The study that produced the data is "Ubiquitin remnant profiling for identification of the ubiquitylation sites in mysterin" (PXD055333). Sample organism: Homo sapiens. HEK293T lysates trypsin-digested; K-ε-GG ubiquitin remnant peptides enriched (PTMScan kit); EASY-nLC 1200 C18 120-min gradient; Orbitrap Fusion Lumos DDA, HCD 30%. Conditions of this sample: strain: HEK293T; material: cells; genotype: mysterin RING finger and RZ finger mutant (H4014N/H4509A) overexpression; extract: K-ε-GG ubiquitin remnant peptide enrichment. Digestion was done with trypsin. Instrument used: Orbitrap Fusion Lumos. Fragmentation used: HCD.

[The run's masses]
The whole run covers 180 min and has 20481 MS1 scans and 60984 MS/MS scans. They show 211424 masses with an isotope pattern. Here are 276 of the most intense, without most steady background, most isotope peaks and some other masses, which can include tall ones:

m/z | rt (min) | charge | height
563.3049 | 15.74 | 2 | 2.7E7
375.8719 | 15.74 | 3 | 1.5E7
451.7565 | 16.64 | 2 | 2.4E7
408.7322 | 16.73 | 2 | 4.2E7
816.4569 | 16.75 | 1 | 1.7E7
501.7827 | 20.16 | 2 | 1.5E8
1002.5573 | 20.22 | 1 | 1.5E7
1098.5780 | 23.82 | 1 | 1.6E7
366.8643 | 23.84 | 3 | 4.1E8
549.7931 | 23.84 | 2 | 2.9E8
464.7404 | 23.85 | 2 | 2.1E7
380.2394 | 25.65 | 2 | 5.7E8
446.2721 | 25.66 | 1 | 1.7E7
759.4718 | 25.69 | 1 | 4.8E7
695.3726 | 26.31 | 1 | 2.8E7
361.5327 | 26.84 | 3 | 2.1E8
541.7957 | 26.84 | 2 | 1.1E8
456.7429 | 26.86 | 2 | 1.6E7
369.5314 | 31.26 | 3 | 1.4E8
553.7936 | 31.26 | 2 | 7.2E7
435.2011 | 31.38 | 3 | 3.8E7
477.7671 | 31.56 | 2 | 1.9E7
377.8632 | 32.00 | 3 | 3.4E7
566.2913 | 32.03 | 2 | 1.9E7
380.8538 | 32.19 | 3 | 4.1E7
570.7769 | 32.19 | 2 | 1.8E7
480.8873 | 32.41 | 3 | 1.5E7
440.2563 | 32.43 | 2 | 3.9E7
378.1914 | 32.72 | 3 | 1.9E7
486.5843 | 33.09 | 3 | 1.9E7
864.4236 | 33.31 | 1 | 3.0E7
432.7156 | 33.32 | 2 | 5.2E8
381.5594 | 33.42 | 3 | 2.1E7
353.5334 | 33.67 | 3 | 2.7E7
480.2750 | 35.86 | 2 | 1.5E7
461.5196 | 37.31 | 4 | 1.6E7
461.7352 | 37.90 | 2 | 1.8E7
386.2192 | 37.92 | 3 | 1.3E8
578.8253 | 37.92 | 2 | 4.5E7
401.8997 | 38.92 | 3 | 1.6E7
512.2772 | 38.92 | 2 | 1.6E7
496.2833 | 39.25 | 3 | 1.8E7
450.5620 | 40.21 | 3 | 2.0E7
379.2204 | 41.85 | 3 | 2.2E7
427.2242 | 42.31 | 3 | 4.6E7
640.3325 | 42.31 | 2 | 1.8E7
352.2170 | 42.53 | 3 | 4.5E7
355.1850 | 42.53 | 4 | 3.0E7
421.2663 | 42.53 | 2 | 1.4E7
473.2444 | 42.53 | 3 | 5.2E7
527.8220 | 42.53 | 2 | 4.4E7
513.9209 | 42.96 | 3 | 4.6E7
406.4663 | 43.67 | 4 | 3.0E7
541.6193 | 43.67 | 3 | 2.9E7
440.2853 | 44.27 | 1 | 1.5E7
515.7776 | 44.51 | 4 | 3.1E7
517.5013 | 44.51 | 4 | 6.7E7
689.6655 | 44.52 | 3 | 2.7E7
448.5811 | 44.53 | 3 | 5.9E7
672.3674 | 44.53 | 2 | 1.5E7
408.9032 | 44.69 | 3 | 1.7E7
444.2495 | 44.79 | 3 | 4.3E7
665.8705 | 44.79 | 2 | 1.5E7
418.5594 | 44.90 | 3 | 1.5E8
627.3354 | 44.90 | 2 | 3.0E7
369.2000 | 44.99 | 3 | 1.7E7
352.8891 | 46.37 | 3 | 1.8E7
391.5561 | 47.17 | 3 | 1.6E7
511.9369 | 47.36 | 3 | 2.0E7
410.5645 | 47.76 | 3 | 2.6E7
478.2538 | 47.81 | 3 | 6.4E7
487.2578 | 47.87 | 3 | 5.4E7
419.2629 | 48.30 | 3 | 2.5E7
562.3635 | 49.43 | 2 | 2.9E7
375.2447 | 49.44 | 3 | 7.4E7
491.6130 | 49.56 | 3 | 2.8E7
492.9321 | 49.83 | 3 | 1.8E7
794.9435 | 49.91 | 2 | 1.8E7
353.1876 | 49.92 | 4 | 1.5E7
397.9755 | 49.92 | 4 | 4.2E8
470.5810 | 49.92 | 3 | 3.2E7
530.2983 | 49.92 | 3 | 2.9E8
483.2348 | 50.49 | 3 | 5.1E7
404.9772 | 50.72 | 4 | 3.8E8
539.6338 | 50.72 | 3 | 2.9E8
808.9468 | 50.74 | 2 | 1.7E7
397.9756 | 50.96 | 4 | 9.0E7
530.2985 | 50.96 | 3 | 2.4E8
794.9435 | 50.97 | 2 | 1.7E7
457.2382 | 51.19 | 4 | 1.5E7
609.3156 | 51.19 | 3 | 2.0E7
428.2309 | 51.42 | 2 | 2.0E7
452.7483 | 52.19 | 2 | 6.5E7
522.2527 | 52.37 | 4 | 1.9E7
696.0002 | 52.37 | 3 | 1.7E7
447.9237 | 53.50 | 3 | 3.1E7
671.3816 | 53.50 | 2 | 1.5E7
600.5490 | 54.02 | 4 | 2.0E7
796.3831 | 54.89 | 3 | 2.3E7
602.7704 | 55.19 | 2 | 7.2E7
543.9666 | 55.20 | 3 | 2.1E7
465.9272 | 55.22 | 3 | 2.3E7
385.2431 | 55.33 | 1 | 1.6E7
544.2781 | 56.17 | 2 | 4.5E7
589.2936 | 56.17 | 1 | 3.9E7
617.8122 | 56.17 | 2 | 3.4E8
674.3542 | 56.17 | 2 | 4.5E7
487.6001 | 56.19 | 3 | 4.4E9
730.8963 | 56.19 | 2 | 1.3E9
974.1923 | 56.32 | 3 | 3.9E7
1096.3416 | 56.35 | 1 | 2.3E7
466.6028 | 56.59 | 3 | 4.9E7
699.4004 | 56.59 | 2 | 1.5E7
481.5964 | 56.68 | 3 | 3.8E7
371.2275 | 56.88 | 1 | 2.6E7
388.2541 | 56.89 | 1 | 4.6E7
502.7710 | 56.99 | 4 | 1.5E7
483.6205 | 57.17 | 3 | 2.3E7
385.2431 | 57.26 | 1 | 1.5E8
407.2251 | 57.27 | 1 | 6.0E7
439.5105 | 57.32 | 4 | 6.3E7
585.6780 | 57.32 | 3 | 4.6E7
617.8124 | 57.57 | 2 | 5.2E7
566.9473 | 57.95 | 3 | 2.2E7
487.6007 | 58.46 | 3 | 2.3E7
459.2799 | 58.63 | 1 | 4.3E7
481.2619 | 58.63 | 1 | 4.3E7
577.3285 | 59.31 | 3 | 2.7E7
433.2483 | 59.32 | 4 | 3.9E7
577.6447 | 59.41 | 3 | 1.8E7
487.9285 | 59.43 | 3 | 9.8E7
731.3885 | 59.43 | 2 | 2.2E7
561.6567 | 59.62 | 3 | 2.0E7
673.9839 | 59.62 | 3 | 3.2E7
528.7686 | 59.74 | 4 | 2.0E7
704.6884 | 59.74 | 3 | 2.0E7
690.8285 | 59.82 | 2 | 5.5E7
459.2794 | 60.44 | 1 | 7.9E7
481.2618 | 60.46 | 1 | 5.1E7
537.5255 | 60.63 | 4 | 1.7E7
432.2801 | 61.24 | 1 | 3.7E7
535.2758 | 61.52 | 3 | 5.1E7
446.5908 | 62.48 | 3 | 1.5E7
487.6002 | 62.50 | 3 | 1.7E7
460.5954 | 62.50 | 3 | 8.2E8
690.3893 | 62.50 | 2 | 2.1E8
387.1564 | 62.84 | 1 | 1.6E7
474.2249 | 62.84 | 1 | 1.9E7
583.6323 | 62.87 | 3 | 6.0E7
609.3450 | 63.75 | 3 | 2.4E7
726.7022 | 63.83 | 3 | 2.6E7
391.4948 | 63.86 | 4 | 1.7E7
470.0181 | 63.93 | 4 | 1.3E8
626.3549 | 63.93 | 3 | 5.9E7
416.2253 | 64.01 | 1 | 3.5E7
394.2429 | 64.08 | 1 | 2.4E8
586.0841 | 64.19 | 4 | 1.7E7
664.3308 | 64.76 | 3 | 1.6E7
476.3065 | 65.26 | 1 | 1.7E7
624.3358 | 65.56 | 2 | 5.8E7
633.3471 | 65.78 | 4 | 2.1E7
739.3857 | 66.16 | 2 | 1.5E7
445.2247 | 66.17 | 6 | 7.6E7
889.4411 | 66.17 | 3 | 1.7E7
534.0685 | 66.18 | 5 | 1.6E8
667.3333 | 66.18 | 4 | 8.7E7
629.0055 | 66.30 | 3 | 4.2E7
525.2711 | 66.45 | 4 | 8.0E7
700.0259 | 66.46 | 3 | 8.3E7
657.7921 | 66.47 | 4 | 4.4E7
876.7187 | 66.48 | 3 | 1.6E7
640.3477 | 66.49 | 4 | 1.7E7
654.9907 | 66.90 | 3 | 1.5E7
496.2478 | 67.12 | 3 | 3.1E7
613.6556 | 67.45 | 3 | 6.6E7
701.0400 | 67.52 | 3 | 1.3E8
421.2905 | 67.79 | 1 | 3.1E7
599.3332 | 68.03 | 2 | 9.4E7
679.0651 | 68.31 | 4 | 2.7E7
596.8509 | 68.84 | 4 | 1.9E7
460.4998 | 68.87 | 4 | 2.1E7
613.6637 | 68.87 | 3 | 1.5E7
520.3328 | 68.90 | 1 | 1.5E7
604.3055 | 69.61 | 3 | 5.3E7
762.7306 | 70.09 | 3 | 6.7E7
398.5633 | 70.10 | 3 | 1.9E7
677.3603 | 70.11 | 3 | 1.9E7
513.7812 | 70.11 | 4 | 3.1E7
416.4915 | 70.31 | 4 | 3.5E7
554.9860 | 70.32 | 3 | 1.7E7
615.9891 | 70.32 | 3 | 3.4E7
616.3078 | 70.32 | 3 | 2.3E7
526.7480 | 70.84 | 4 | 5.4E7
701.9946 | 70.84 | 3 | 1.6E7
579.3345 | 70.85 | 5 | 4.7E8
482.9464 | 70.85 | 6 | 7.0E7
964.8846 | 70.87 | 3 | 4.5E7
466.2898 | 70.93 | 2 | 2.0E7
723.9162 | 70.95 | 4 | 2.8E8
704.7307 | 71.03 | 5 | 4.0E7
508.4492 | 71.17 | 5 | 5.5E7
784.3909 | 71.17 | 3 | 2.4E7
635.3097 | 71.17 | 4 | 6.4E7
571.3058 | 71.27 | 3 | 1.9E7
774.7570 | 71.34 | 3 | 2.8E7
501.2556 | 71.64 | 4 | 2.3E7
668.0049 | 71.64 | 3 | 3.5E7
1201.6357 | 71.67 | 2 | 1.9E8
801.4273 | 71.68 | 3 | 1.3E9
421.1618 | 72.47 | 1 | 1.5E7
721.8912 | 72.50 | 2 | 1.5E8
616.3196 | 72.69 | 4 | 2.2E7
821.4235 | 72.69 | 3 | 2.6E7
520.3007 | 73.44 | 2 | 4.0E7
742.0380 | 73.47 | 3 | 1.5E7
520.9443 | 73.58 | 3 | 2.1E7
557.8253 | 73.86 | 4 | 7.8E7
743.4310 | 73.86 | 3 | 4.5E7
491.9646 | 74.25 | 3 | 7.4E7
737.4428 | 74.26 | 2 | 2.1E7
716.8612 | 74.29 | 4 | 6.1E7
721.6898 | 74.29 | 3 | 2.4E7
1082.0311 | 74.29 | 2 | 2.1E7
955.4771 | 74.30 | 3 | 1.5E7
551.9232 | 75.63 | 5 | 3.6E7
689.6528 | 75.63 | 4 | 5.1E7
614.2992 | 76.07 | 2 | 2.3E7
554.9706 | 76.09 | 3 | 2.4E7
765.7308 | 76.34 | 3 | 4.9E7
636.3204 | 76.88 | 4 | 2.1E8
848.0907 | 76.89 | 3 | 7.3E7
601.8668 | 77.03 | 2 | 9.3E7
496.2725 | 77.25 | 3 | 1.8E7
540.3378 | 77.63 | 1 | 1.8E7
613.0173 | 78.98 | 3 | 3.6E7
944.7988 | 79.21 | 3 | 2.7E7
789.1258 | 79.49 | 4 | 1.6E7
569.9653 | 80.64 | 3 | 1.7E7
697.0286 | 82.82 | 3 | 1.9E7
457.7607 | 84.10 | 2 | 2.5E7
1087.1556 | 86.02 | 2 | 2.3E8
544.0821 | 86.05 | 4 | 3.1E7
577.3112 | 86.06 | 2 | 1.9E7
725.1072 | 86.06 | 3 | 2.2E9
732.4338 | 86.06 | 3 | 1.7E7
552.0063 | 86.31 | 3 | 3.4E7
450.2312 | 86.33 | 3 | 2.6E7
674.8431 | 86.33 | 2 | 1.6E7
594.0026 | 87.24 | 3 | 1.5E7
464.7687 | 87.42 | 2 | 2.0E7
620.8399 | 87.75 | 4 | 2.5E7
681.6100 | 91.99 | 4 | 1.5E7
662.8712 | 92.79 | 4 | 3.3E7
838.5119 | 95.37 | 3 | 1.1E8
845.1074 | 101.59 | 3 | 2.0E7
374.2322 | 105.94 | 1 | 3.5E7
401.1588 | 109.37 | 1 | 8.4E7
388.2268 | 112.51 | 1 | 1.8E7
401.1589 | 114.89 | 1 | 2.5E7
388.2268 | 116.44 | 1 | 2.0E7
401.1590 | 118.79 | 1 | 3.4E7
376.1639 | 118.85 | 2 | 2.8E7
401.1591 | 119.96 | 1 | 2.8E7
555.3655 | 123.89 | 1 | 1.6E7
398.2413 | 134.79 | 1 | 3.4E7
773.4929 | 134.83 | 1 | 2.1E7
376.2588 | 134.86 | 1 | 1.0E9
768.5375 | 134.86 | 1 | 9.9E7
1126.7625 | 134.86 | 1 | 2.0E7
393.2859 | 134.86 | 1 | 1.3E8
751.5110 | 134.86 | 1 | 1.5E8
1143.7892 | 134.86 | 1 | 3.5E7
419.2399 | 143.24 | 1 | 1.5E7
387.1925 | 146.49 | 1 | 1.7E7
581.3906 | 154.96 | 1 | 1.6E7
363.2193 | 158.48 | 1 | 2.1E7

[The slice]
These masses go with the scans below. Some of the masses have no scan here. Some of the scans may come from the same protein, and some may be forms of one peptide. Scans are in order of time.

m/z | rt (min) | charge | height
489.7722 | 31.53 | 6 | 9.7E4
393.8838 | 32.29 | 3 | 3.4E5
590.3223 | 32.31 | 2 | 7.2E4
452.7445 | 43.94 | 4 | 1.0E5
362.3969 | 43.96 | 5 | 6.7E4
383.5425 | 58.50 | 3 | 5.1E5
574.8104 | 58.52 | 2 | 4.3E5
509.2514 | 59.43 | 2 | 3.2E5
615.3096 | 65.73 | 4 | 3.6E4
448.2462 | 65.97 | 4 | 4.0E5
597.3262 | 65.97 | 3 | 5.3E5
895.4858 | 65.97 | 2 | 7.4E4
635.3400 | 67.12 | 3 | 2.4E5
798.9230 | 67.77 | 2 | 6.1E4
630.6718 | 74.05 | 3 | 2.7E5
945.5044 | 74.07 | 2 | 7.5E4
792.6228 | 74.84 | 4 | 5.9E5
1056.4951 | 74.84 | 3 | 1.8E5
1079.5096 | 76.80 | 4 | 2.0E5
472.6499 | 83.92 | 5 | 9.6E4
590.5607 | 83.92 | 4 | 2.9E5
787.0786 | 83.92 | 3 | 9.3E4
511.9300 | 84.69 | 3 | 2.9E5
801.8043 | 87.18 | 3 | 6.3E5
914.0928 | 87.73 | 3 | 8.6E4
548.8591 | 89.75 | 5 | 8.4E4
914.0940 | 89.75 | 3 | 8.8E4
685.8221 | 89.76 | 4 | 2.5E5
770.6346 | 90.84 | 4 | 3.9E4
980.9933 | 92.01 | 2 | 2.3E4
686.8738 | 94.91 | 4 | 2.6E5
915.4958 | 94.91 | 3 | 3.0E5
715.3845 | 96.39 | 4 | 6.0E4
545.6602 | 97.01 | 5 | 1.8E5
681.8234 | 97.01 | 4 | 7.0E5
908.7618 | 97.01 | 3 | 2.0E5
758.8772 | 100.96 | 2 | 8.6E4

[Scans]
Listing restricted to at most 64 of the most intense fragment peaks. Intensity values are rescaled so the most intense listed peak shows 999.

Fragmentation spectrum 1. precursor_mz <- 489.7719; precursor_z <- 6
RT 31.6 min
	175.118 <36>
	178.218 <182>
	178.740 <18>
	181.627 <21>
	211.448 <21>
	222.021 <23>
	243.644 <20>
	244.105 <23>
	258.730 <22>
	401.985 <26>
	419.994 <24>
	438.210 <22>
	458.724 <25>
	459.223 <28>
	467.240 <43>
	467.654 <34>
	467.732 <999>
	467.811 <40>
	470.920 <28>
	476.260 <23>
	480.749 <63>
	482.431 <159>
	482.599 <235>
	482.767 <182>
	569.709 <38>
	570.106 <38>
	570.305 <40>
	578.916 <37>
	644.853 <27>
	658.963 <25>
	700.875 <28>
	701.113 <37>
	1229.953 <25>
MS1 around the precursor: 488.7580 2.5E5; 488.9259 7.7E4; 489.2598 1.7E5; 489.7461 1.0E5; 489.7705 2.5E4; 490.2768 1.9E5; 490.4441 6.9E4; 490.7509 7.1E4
Candidates: unidentified

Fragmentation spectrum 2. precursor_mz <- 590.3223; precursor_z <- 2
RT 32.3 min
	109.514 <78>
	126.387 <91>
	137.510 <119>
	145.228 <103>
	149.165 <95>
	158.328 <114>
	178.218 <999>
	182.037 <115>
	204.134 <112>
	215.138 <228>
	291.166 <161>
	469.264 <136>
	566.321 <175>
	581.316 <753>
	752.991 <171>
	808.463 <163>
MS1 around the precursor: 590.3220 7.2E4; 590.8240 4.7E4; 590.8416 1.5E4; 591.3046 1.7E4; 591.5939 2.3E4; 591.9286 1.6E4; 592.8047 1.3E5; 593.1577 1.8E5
Candidates: {"ELEK(+114.04)KFSGK": "95%"}
Annotation: 204.134 = y2, 291.166 = y3, 566.321 = y5, 808.463 = y6, 469.264 = y7++, 215.138 = a2, 581.316 = parent-H2O++

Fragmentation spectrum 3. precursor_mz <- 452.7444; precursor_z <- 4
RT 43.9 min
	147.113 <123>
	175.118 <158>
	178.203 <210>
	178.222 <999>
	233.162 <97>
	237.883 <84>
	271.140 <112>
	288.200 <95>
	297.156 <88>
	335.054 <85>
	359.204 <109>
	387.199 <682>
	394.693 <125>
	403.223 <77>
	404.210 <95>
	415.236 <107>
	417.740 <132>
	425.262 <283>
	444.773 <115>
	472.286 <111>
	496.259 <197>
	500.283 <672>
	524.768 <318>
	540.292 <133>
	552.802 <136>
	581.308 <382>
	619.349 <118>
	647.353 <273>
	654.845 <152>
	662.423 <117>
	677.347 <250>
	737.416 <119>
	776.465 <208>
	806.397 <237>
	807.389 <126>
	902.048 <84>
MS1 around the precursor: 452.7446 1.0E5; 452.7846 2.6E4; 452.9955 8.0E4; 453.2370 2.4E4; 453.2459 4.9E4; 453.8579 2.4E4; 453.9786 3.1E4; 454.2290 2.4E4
Candidates: {"RTELFLK(+114.04)EHDHLR": "99%"}
Annotation: 175.118 = y1, 288.200 = y2, 425.262 = y3, 540.292 = y4, 677.347 = y5, 806.397 = y6, 524.768 = y7++, 581.308 = y8++, 654.845 = y9++, 387.199 = b3, 500.283 = b4, 647.353 = b5, 394.693 = y6-H2O++, 359.204 = a3, 472.286 = a4

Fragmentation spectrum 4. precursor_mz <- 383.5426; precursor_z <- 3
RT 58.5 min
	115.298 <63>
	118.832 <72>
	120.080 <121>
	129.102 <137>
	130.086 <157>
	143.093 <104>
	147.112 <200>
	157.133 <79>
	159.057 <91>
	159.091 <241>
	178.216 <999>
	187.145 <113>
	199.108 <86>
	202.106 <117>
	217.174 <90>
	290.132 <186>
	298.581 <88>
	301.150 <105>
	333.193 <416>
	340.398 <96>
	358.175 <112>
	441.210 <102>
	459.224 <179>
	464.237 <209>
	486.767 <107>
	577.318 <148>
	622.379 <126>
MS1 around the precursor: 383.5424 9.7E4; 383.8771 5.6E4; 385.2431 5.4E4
Candidates: {"DK(+114.04)TIIMWK": "99%"}
Annotation: 147.112 = y1, 333.193 = y2, 464.237 = y3, 577.318 = y4, 358.175 = b2, 459.224 = b3, 129.102 = y1-H2O, 130.086 = y1-NH3, 441.210 = b3-H2O, 159.091 = Imm-W

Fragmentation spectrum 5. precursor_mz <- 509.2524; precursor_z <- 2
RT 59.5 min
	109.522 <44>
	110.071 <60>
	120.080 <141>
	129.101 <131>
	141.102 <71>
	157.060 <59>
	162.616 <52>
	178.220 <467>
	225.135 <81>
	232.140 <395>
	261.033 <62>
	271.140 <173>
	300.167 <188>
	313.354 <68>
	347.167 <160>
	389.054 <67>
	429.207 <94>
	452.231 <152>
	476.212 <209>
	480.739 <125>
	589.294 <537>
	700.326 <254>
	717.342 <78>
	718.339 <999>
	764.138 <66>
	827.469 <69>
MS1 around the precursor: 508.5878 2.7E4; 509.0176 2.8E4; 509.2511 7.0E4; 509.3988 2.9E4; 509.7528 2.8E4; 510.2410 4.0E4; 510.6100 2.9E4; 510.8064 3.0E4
Candidates: none found

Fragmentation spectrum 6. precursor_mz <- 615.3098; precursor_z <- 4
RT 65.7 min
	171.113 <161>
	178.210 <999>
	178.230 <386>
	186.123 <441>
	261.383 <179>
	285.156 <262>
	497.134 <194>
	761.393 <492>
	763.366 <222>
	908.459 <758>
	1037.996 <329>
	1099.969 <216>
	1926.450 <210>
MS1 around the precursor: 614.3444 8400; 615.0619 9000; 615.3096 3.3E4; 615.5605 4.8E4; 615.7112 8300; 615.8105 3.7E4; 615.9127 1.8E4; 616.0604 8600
Candidates: {"VANVIVDHSLQDC(+57.02)VFSK(+114.04)EAGR": "90%"}
Annotation: 761.393 = y6, 908.459 = y7, 1037.996 = y17++, 763.366 = y19+++, 171.113 = b2, 285.156 = b3

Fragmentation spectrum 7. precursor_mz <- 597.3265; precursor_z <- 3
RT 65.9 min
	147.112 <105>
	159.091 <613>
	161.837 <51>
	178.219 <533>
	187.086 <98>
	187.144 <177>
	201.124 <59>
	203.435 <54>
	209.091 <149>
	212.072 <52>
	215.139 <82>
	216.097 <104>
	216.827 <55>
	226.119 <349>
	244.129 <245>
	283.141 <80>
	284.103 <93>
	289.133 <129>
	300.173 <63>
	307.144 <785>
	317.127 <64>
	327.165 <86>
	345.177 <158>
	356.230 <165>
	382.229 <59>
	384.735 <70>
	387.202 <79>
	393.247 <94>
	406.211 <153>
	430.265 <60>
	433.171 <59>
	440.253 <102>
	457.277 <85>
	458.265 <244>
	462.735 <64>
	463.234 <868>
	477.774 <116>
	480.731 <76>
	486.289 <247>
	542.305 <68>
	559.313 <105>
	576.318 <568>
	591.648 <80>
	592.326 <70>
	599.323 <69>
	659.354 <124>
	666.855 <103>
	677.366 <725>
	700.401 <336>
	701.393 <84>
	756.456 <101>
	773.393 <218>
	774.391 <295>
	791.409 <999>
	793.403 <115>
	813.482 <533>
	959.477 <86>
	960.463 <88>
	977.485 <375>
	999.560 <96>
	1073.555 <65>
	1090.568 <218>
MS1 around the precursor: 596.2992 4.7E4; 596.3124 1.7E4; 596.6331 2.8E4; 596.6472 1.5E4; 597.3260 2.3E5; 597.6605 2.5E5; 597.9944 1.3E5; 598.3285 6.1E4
Candidates: {"DKTIK(+114.04)LWNTLGVC(+57.02)K": "99%"}
Annotation: 147.112 = y1, 307.144 = y2, 406.211 = y3, 463.234 = y4, 576.318 = y5, 677.366 = y6, 791.409 = y7, 977.485 = y8, 1090.568 = y9, 666.855 = y10++, 244.129 = b2, 345.177 = b3, 458.265 = b4, 700.401 = b5, 813.482 = b6, 999.560 = b7, 289.133 = y2-H2O, 659.354 = y6-H2O, 773.393 = y7-H2O, 387.202 = y7-H2O++, 959.477 = y8-H2O, 960.463 = y8-NH3, 480.731 = y8-NH3++, 1073.555 = y9-NH3, 226.119 = b2-H2O, 327.165 = b3-H2O, 440.253 = b4-H2O, 599.323 = b9-NH3++, 430.265 = a4, 591.648 = parent-NH3+++, 187.144 = internal TI-CO, 215.139 = internal TI, 216.097 = internal NT, 300.173 = internal LW, 317.127 = internal GVC(+57.02), 356.230 = internal IK(+114.04), 457.277 = internal TIK(+114.04), 542.305 = internal K(+114.04)LW, 159.091 = Imm-W

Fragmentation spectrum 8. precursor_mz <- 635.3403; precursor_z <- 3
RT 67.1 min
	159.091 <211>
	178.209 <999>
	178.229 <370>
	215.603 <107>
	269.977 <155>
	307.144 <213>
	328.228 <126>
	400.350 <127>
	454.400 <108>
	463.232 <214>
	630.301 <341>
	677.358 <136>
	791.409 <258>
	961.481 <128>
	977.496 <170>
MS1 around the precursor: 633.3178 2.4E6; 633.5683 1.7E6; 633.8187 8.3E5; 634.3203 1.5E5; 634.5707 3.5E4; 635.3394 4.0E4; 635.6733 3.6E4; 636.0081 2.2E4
Candidates: {"DK(+114.04)TIK(+114.04)LWNTLGVC(+57.02)K": "40%"}
Annotation: 307.144 = y2, 463.232 = y4, 677.358 = y6, 791.409 = y7, 977.496 = y8, 159.091 = Imm-W

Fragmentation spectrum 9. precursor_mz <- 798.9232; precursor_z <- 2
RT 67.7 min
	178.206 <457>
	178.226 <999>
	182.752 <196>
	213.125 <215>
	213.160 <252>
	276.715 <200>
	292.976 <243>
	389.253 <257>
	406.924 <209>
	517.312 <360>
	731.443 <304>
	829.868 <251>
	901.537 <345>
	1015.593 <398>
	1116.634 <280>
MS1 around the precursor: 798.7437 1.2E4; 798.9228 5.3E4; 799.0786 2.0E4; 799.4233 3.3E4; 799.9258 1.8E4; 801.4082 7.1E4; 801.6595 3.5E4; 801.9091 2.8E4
Candidates: {"EGFFTNGLTLGAK(+114.04)K": "80%", "EGFFTNGLTLGAKK(+114.04)": "5%"}
Positional isomers that this scan does not fully resolve.
Annotation (top candidate): 389.253 = y2, 517.312 = y4, 731.443 = y6, 901.537 = y8, 1015.593 = y9, 1116.634 = y10

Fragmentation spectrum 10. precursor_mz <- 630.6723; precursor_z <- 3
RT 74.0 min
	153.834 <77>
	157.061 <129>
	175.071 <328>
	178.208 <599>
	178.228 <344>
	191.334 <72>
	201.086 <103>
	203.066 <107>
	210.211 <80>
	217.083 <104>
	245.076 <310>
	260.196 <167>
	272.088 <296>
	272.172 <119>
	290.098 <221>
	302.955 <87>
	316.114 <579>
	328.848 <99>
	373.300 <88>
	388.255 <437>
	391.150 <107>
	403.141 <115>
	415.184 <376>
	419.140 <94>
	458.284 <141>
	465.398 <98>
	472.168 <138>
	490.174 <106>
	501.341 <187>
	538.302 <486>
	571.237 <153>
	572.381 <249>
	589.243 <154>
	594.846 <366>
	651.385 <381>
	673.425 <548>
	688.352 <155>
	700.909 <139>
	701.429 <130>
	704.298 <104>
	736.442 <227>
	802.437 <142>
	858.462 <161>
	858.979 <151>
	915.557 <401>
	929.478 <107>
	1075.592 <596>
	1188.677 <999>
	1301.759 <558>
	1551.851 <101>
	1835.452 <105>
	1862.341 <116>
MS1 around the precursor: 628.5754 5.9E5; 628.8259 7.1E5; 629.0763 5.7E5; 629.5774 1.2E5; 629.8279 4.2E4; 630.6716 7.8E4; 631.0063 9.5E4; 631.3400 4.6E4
Candidates: {"SSDEAVILC(+57.02)K(+114.04)TAIGALK": "99%"}
Annotation: 260.196 = y2, 388.255 = y4, 501.341 = y5, 572.381 = y6, 673.425 = y7, 915.557 = y8, 458.284 = y8++, 1075.592 = y9, 538.302 = y9++, 1188.677 = y10, 594.846 = y10++, 1301.759 = y11, 651.385 = y11++, 700.909 = y12++, 736.442 = y13++, 858.462 = y15++, 175.071 = b2, 290.098 = b3, 419.140 = b4, 490.174 = b5, 589.243 = b6, 157.061 = b2-H2O, 272.088 = b3-H2O, 472.168 = b5-H2O, 571.237 = b6-H2O, 201.086 = internal EA, 203.066 = internal SD, 217.083 = internal DE-CO, 245.076 = internal DE, 316.114 = internal DEA, 415.184 = internal DEAV

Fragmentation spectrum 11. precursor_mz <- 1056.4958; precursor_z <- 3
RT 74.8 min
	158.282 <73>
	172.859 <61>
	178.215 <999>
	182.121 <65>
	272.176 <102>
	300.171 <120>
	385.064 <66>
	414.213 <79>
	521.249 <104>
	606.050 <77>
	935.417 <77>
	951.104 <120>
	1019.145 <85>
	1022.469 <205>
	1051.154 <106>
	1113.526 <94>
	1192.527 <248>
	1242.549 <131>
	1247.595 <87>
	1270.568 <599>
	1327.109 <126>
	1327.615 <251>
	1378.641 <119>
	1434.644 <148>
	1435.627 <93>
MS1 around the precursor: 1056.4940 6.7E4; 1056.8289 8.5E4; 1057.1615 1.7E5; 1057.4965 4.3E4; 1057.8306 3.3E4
Candidates: {"LWNTLGVC(+57.02)K(+114.04)YTVQDESHSEWVSC(+57.02)VR": "90%"}
Annotation: 521.249 = y4, 1022.469 = y8, 1192.527 = y18++, 1270.568 = y20++, 1327.109 = y21++, 1434.644 = y23++, 300.171 = b2, 414.213 = b3, 272.176 = a2, 1327.615 = y21++ isotope

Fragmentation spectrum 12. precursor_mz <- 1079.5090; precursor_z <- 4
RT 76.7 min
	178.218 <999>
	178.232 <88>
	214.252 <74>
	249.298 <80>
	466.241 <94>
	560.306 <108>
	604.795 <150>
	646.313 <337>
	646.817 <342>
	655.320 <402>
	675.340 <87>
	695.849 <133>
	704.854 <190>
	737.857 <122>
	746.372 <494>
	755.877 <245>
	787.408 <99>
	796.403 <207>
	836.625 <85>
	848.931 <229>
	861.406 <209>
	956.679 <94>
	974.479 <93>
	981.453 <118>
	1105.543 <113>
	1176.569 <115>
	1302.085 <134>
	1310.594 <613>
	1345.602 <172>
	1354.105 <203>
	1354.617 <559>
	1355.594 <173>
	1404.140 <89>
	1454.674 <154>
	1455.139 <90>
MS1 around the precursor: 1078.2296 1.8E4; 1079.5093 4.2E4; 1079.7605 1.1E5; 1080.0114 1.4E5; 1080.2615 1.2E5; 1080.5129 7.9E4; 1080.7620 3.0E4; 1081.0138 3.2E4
Candidates: {"TNHIGHTGYLNTVTVSPDGSLC(+57.02)ASGGK(+114.04)DGQAMLWDLNEGK": "90%"}
Annotation: 560.306 = y5, 675.340 = y6, 861.406 = y7, 1105.543 = y9, 1176.569 = y10, 1310.594 = y24++, 1354.105 = y25++, 466.241 = b4, 981.453 = b9, 604.795 = b11++, 655.320 = b12++, 704.854 = b13++, 1302.085 = y24-NH3++, 1345.602 = y25-NH3++, 646.313 = b12-H2O++, 695.849 = b13-H2O++, 746.372 = b14-H2O++, 796.403 = b15-NH3++, 646.817 = b12-H2O++ isotope, 1354.617 = y25++ isotope

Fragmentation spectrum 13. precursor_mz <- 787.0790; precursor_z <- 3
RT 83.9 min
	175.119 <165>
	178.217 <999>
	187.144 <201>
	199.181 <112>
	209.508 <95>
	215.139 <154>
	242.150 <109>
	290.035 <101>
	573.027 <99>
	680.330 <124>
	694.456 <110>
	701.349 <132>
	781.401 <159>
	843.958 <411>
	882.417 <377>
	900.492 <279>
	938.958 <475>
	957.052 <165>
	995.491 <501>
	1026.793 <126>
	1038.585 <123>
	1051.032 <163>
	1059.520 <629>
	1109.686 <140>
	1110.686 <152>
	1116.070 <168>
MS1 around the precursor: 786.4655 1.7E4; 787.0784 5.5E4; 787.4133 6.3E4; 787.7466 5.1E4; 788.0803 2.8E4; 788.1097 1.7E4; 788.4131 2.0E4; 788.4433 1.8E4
Candidates: {"KIQLLC(+57.02)LMEMTFTRPANHR": "90%"}
Annotation: 175.119 = y1, 680.330 = y11++, 882.417 = y14++, 938.958 = y15++, 995.491 = y16++, 1059.520 = y17++, 1116.070 = y18++, 781.401 = parent-NH3+++, 242.150 = internal IQ

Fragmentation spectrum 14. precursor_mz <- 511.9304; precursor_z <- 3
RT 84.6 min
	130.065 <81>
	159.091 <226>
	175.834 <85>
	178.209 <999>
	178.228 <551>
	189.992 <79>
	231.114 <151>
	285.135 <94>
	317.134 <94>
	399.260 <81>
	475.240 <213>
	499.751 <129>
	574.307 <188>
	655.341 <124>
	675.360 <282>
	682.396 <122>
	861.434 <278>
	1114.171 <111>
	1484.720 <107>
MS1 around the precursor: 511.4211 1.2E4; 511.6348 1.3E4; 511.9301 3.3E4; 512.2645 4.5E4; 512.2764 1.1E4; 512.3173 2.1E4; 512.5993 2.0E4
Candidates: {"QFLFHWTVNWR": "99%"}
Annotation: 475.240 = y3, 574.307 = y4, 675.360 = y5, 861.434 = y6, 499.751 = y7++, 159.091 = Imm-W

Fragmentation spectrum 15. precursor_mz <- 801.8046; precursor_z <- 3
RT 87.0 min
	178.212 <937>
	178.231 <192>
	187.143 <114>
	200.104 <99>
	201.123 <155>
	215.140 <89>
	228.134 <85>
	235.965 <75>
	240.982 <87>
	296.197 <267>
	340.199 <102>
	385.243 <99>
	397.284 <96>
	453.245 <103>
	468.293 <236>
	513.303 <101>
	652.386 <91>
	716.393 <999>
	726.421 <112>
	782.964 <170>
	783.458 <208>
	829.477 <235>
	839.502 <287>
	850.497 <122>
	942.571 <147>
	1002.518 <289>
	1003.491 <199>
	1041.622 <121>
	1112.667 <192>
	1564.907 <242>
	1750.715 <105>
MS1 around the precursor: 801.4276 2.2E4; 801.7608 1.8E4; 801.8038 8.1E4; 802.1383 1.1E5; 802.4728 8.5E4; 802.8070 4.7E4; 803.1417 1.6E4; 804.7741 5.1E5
Candidates: no confident match

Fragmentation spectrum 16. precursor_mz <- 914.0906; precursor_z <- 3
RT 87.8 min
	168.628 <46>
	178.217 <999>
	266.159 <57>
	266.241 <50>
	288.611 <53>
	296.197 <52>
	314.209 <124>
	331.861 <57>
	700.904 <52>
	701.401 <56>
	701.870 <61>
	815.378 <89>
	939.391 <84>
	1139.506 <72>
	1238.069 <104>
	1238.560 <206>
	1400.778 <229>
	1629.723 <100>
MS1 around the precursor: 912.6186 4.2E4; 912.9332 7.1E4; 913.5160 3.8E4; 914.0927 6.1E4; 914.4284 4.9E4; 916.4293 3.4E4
Candidates: {"HKPFVSHFMPVM(+15.99)FSLTWDMAC(+57.02)R": "50%", "HKPFVSHFM(+15.99)PVMFSLTWDMAC(+57.02)R": "10%"}
Positional isomers that this scan does not fully resolve.
Annotation (top candidate): 939.391 = y7, 1139.506 = y9, 1629.723 = y13, 815.378 = y13++, 1238.069 = y20++, 266.159 = b2, 1238.560 = y20++ isotope

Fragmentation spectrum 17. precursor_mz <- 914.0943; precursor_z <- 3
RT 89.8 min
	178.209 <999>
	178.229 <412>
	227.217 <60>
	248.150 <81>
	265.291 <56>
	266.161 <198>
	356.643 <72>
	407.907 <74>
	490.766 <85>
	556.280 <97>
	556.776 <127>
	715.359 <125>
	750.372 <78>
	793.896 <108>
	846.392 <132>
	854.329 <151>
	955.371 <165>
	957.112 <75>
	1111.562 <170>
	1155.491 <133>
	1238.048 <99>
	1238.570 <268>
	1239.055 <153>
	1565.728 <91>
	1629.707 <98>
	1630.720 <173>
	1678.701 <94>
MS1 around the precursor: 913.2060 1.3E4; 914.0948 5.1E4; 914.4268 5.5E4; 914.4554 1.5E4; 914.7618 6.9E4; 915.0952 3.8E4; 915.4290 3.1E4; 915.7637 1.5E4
Candidates: {"HKPFVSHFMPVMFSLTWDM(+15.99)AC(+57.02)R": "90%"}
Annotation: 854.329 = y6, 955.371 = y7, 1155.491 = y9, 1629.707 = y13, 1238.048 = y20++, 266.161 = b2, 490.766 = b8++, 1111.562 = b9, 556.280 = b9++, 1565.728 = y13-CH4SO, 248.150 = b2-H2O, 715.359 = internal PFVSHF, 1630.720 = y13 isotope

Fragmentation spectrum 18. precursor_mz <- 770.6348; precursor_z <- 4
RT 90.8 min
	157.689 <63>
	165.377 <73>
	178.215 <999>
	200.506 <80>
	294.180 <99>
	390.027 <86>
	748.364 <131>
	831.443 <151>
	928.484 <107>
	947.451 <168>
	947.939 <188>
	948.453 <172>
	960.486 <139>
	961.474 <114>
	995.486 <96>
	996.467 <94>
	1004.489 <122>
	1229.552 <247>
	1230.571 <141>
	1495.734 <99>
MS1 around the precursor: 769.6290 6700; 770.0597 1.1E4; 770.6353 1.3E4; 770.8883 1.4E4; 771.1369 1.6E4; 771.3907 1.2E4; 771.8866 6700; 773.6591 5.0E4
Candidates: {"TK(+114.04)IQNAVHC(+57.02)TDLPEDGLLEVQYFFK": "60%"}
Annotation: 294.180 = y2, 831.443 = y6, 960.486 = y7, 1495.734 = b12, 748.364 = b12++, 947.451 = b16++, 995.486 = b17-NH3++

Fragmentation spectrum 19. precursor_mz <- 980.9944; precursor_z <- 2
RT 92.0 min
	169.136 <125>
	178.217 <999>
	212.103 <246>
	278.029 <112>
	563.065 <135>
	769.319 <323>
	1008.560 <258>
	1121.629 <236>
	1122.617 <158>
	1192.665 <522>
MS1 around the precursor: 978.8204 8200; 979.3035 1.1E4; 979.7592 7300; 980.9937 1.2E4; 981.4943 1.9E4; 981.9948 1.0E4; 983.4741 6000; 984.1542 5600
Candidates: {"(-17.03)-QMTDPNVALTFLEK(+114.04)TR": "60%"}
Annotation: 1008.560 = y7, 1121.629 = y8, 1192.665 = y9, 769.319 = b7, 212.103 = internal PN

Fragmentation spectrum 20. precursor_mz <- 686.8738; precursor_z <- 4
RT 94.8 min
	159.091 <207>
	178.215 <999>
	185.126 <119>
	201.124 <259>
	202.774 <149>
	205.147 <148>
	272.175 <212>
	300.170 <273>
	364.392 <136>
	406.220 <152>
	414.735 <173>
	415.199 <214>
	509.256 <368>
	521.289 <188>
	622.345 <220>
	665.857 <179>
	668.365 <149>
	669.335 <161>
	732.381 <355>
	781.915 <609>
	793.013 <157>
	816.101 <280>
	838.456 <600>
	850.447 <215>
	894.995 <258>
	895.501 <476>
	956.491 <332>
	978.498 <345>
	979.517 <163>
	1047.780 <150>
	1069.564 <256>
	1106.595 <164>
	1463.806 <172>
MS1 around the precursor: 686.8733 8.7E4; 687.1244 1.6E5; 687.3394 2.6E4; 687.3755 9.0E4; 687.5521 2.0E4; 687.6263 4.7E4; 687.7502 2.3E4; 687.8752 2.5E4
Candidates: {"IWDLEGK(+114.04)IIVDELKQEVISTSSK": "99%"}
Annotation: 509.256 = y5, 622.345 = y6, 850.447 = y8, 978.498 = y9, 1106.595 = y10, 732.381 = y13++, 781.915 = y14++, 838.456 = y15++, 894.995 = y16++, 300.170 = b2, 415.199 = b3, 956.491 = b7, 1069.564 = b8, 665.857 = y12-H2O++, 272.175 = a2, 201.124 = internal IS, 159.091 = Imm-W, 895.501 = y16++ isotope

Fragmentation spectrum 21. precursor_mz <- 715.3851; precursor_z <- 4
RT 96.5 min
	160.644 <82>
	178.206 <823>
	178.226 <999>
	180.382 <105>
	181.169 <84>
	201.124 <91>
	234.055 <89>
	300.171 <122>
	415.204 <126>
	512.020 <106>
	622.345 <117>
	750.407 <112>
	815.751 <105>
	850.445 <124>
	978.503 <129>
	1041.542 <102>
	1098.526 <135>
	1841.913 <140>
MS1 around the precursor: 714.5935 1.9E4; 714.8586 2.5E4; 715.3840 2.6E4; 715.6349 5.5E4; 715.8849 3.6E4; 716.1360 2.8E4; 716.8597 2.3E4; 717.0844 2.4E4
Candidates: {"IWDLEGK(+114.04)IIVDELK(+114.04)QEVISTSSK": "35%"}
Annotation: 622.345 = y6, 850.445 = y8, 978.503 = y9, 300.171 = b2, 415.204 = b3

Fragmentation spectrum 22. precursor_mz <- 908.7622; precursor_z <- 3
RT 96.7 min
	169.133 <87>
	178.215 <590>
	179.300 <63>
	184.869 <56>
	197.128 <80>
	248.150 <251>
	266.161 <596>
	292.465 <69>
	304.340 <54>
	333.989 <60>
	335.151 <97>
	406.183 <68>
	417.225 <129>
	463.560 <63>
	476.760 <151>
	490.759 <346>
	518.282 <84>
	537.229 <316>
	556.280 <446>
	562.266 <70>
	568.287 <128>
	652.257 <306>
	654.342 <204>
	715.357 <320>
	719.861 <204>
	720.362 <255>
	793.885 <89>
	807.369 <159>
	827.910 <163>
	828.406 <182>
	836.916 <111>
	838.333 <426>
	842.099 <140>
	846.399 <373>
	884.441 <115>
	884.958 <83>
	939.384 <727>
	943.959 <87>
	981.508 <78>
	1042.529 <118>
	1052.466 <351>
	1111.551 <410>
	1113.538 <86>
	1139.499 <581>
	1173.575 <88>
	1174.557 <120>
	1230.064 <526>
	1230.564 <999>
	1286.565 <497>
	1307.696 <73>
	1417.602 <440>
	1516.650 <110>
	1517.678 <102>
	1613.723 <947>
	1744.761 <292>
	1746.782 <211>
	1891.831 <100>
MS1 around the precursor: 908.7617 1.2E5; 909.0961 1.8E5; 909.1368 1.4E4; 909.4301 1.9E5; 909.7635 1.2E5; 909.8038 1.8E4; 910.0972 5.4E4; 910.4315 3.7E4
Compared with scan 17, the neutral mass is about 16.00 Da lighter. Shared peaks include scan 17's b2, b8++, b9 and b9++. Shifted by that mass, divided by the ion's charge: scan 17's y6 to 838.333, y7 to 939.384, y9 to 1139.499, y13 to 1613.723, y20++ to 1230.064.
Candidates: {"HKPFVSHFMPVMFSLTWDMAC(+57.02)R": "99%"}
Annotation: 335.151 = y2, 406.183 = y3, 537.229 = y4, 652.257 = y5, 838.333 = y6, 939.384 = y7, 1052.466 = y8, 1139.499 = y9, 1286.565 = y10, 1417.602 = y11, 1613.723 = y13, 807.369 = y13++, 1744.761 = y14, 1891.831 = y15, 1230.064 = y20++, 266.161 = b2, 417.225 = b7++, 490.759 = b8++, 1111.551 = b9, 556.280 = b9++, 654.342 = b11++, 719.861 = b12++, 836.916 = b14++, 248.150 = b2-H2O, 827.910 = b14-H2O++, 828.406 = b14-NH3++, 884.441 = b15-H2O++, 169.133 = internal PV-CO, 197.128 = internal PV, 562.266 = internal PVMFS, 568.287 = internal PFVSH, 715.357 = internal PFVSHF, 720.362 = b12++ isotope, 1230.564 = y20++ isotope

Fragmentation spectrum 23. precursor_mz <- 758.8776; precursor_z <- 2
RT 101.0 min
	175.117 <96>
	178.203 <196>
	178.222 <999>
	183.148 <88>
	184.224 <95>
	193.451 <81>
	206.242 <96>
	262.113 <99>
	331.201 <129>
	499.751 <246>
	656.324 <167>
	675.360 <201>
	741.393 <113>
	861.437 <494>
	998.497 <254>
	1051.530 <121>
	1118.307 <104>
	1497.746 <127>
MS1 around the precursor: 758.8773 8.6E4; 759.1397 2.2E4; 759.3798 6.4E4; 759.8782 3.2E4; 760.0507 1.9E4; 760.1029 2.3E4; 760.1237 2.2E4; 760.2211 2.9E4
Relative to scan 14, the neutral mass is about 17.03 Da lighter. Recurring here: scan 14's y5, y6 and y7++.
Candidates: {"(-17.03)-QFLFHWTVNWR": "90%"}
Annotation: 175.117 = y1, 675.360 = y5, 861.437 = y6, 998.497 = y7, 499.751 = y7++, 656.324 = b5

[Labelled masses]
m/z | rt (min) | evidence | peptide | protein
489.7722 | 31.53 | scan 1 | not assigned | -
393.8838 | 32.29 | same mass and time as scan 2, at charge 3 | ELEK(+114.04)KFSGK | RPS7
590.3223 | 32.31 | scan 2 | ELEK(+114.04)KFSGK | RPS7
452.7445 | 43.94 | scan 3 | RTELFLK(+114.04)EHDHLR | GOSR1
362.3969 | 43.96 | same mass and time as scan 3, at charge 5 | RTELFLK(+114.04)EHDHLR | GOSR1
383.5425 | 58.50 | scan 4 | DK(+114.04)TIIMWK | RACK1
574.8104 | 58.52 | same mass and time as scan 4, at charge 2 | DK(+114.04)TIIMWK | RACK1
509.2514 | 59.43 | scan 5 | not assigned | -
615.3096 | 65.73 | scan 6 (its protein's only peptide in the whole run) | VANVIVDHSLQDC(+57.02)VFSK(+114.04)EAGR | MIF4GD (rests on one peptide)
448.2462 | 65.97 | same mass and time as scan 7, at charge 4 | DKTIK(+114.04)LWNTLGVC(+57.02)K | RACK1
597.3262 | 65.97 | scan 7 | DKTIK(+114.04)LWNTLGVC(+57.02)K | RACK1
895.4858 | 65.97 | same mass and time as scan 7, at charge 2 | DKTIK(+114.04)LWNTLGVC(+57.02)K | RACK1
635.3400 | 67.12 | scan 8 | DK(+114.04)TIK(+114.04)LWNTLGVC(+57.02)K (only a guess) | RACK1, if the peptide is right
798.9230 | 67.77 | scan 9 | EGFFTNGLTLGAK(+114.04)K (site uncertain) | PFN2 (or a close relative)
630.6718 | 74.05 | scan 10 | SSDEAVILC(+57.02)K(+114.04)TAIGALK | PSMD13
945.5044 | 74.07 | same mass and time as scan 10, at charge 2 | SSDEAVILC(+57.02)K(+114.04)TAIGALK | PSMD13
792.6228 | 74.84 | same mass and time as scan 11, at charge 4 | LWNTLGVC(+57.02)K(+114.04)YTVQDESHSEWVSC(+57.02)VR | RACK1
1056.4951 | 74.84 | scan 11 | LWNTLGVC(+57.02)K(+114.04)YTVQDESHSEWVSC(+57.02)VR | RACK1
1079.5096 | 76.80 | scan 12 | TNHIGHTGYLNTVTVSPDGSLC(+57.02)ASGGK(+114.04)DGQAMLWDLNEGK | RACK1
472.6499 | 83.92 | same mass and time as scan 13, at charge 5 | KIQLLC(+57.02)LMEMTFTRPANHR | PSMD13
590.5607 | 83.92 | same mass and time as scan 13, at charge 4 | KIQLLC(+57.02)LMEMTFTRPANHR | PSMD13
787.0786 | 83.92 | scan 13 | KIQLLC(+57.02)LMEMTFTRPANHR | PSMD13
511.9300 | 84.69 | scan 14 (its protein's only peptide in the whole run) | QFLFHWTVNWR | ALG3 (rests on one peptide)
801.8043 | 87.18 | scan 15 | not assigned | -
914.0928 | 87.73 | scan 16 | HKPFVSHFMPVM(+15.99)FSLTWDMAC(+57.02)R (uncertain) | TUFM, if the peptide is right
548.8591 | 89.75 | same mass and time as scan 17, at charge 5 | HKPFVSHFMPVMFSLTWDM(+15.99)AC(+57.02)R | TUFM
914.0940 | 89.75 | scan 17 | HKPFVSHFMPVMFSLTWDM(+15.99)AC(+57.02)R | TUFM
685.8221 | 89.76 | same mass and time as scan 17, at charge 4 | HKPFVSHFMPVMFSLTWDM(+15.99)AC(+57.02)R | TUFM
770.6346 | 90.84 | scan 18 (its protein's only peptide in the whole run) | TK(+114.04)IQNAVHC(+57.02)TDLPEDGLLEVQYFFK (uncertain) | NME7, if the peptide is right (rests on one peptide)
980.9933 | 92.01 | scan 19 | (-17.03)-QMTDPNVALTFLEK(+114.04)TR (uncertain) | PSMD13, if the peptide is right
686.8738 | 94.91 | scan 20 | IWDLEGK(+114.04)IIVDELKQEVISTSSK | RACK1
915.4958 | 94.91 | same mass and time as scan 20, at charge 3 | IWDLEGK(+114.04)IIVDELKQEVISTSSK | RACK1
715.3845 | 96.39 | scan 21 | IWDLEGK(+114.04)IIVDELK(+114.04)QEVISTSSK (only a guess) | RACK1, if the peptide is right
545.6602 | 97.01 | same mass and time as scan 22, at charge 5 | HKPFVSHFMPVMFSLTWDMAC(+57.02)R | TUFM
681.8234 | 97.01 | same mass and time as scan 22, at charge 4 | HKPFVSHFMPVMFSLTWDMAC(+57.02)R | TUFM
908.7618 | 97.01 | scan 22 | HKPFVSHFMPVMFSLTWDMAC(+57.02)R | TUFM
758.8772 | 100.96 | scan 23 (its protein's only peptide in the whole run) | (-17.03)-QFLFHWTVNWR | ALG3 (rests on one peptide)

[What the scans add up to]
- Scans 4, 7, 11, 12 and 20: 5 peptides of Small ribosomal subunit protein RACK1 (RACK1, P63244). These scans cover residues 37-44, 126-155, 186-225 and 258-280 of its 317 residues. Scans 8 and 21 may belong here too.
- Scans 10 and 13: 2 peptides of 26S proteasome non-ATPase regulatory subunit 13 (PSMD13, Q9UNM6). These scans cover residues 106-122 and 271-289 of its 376 residues. Scan 19 may belong here too.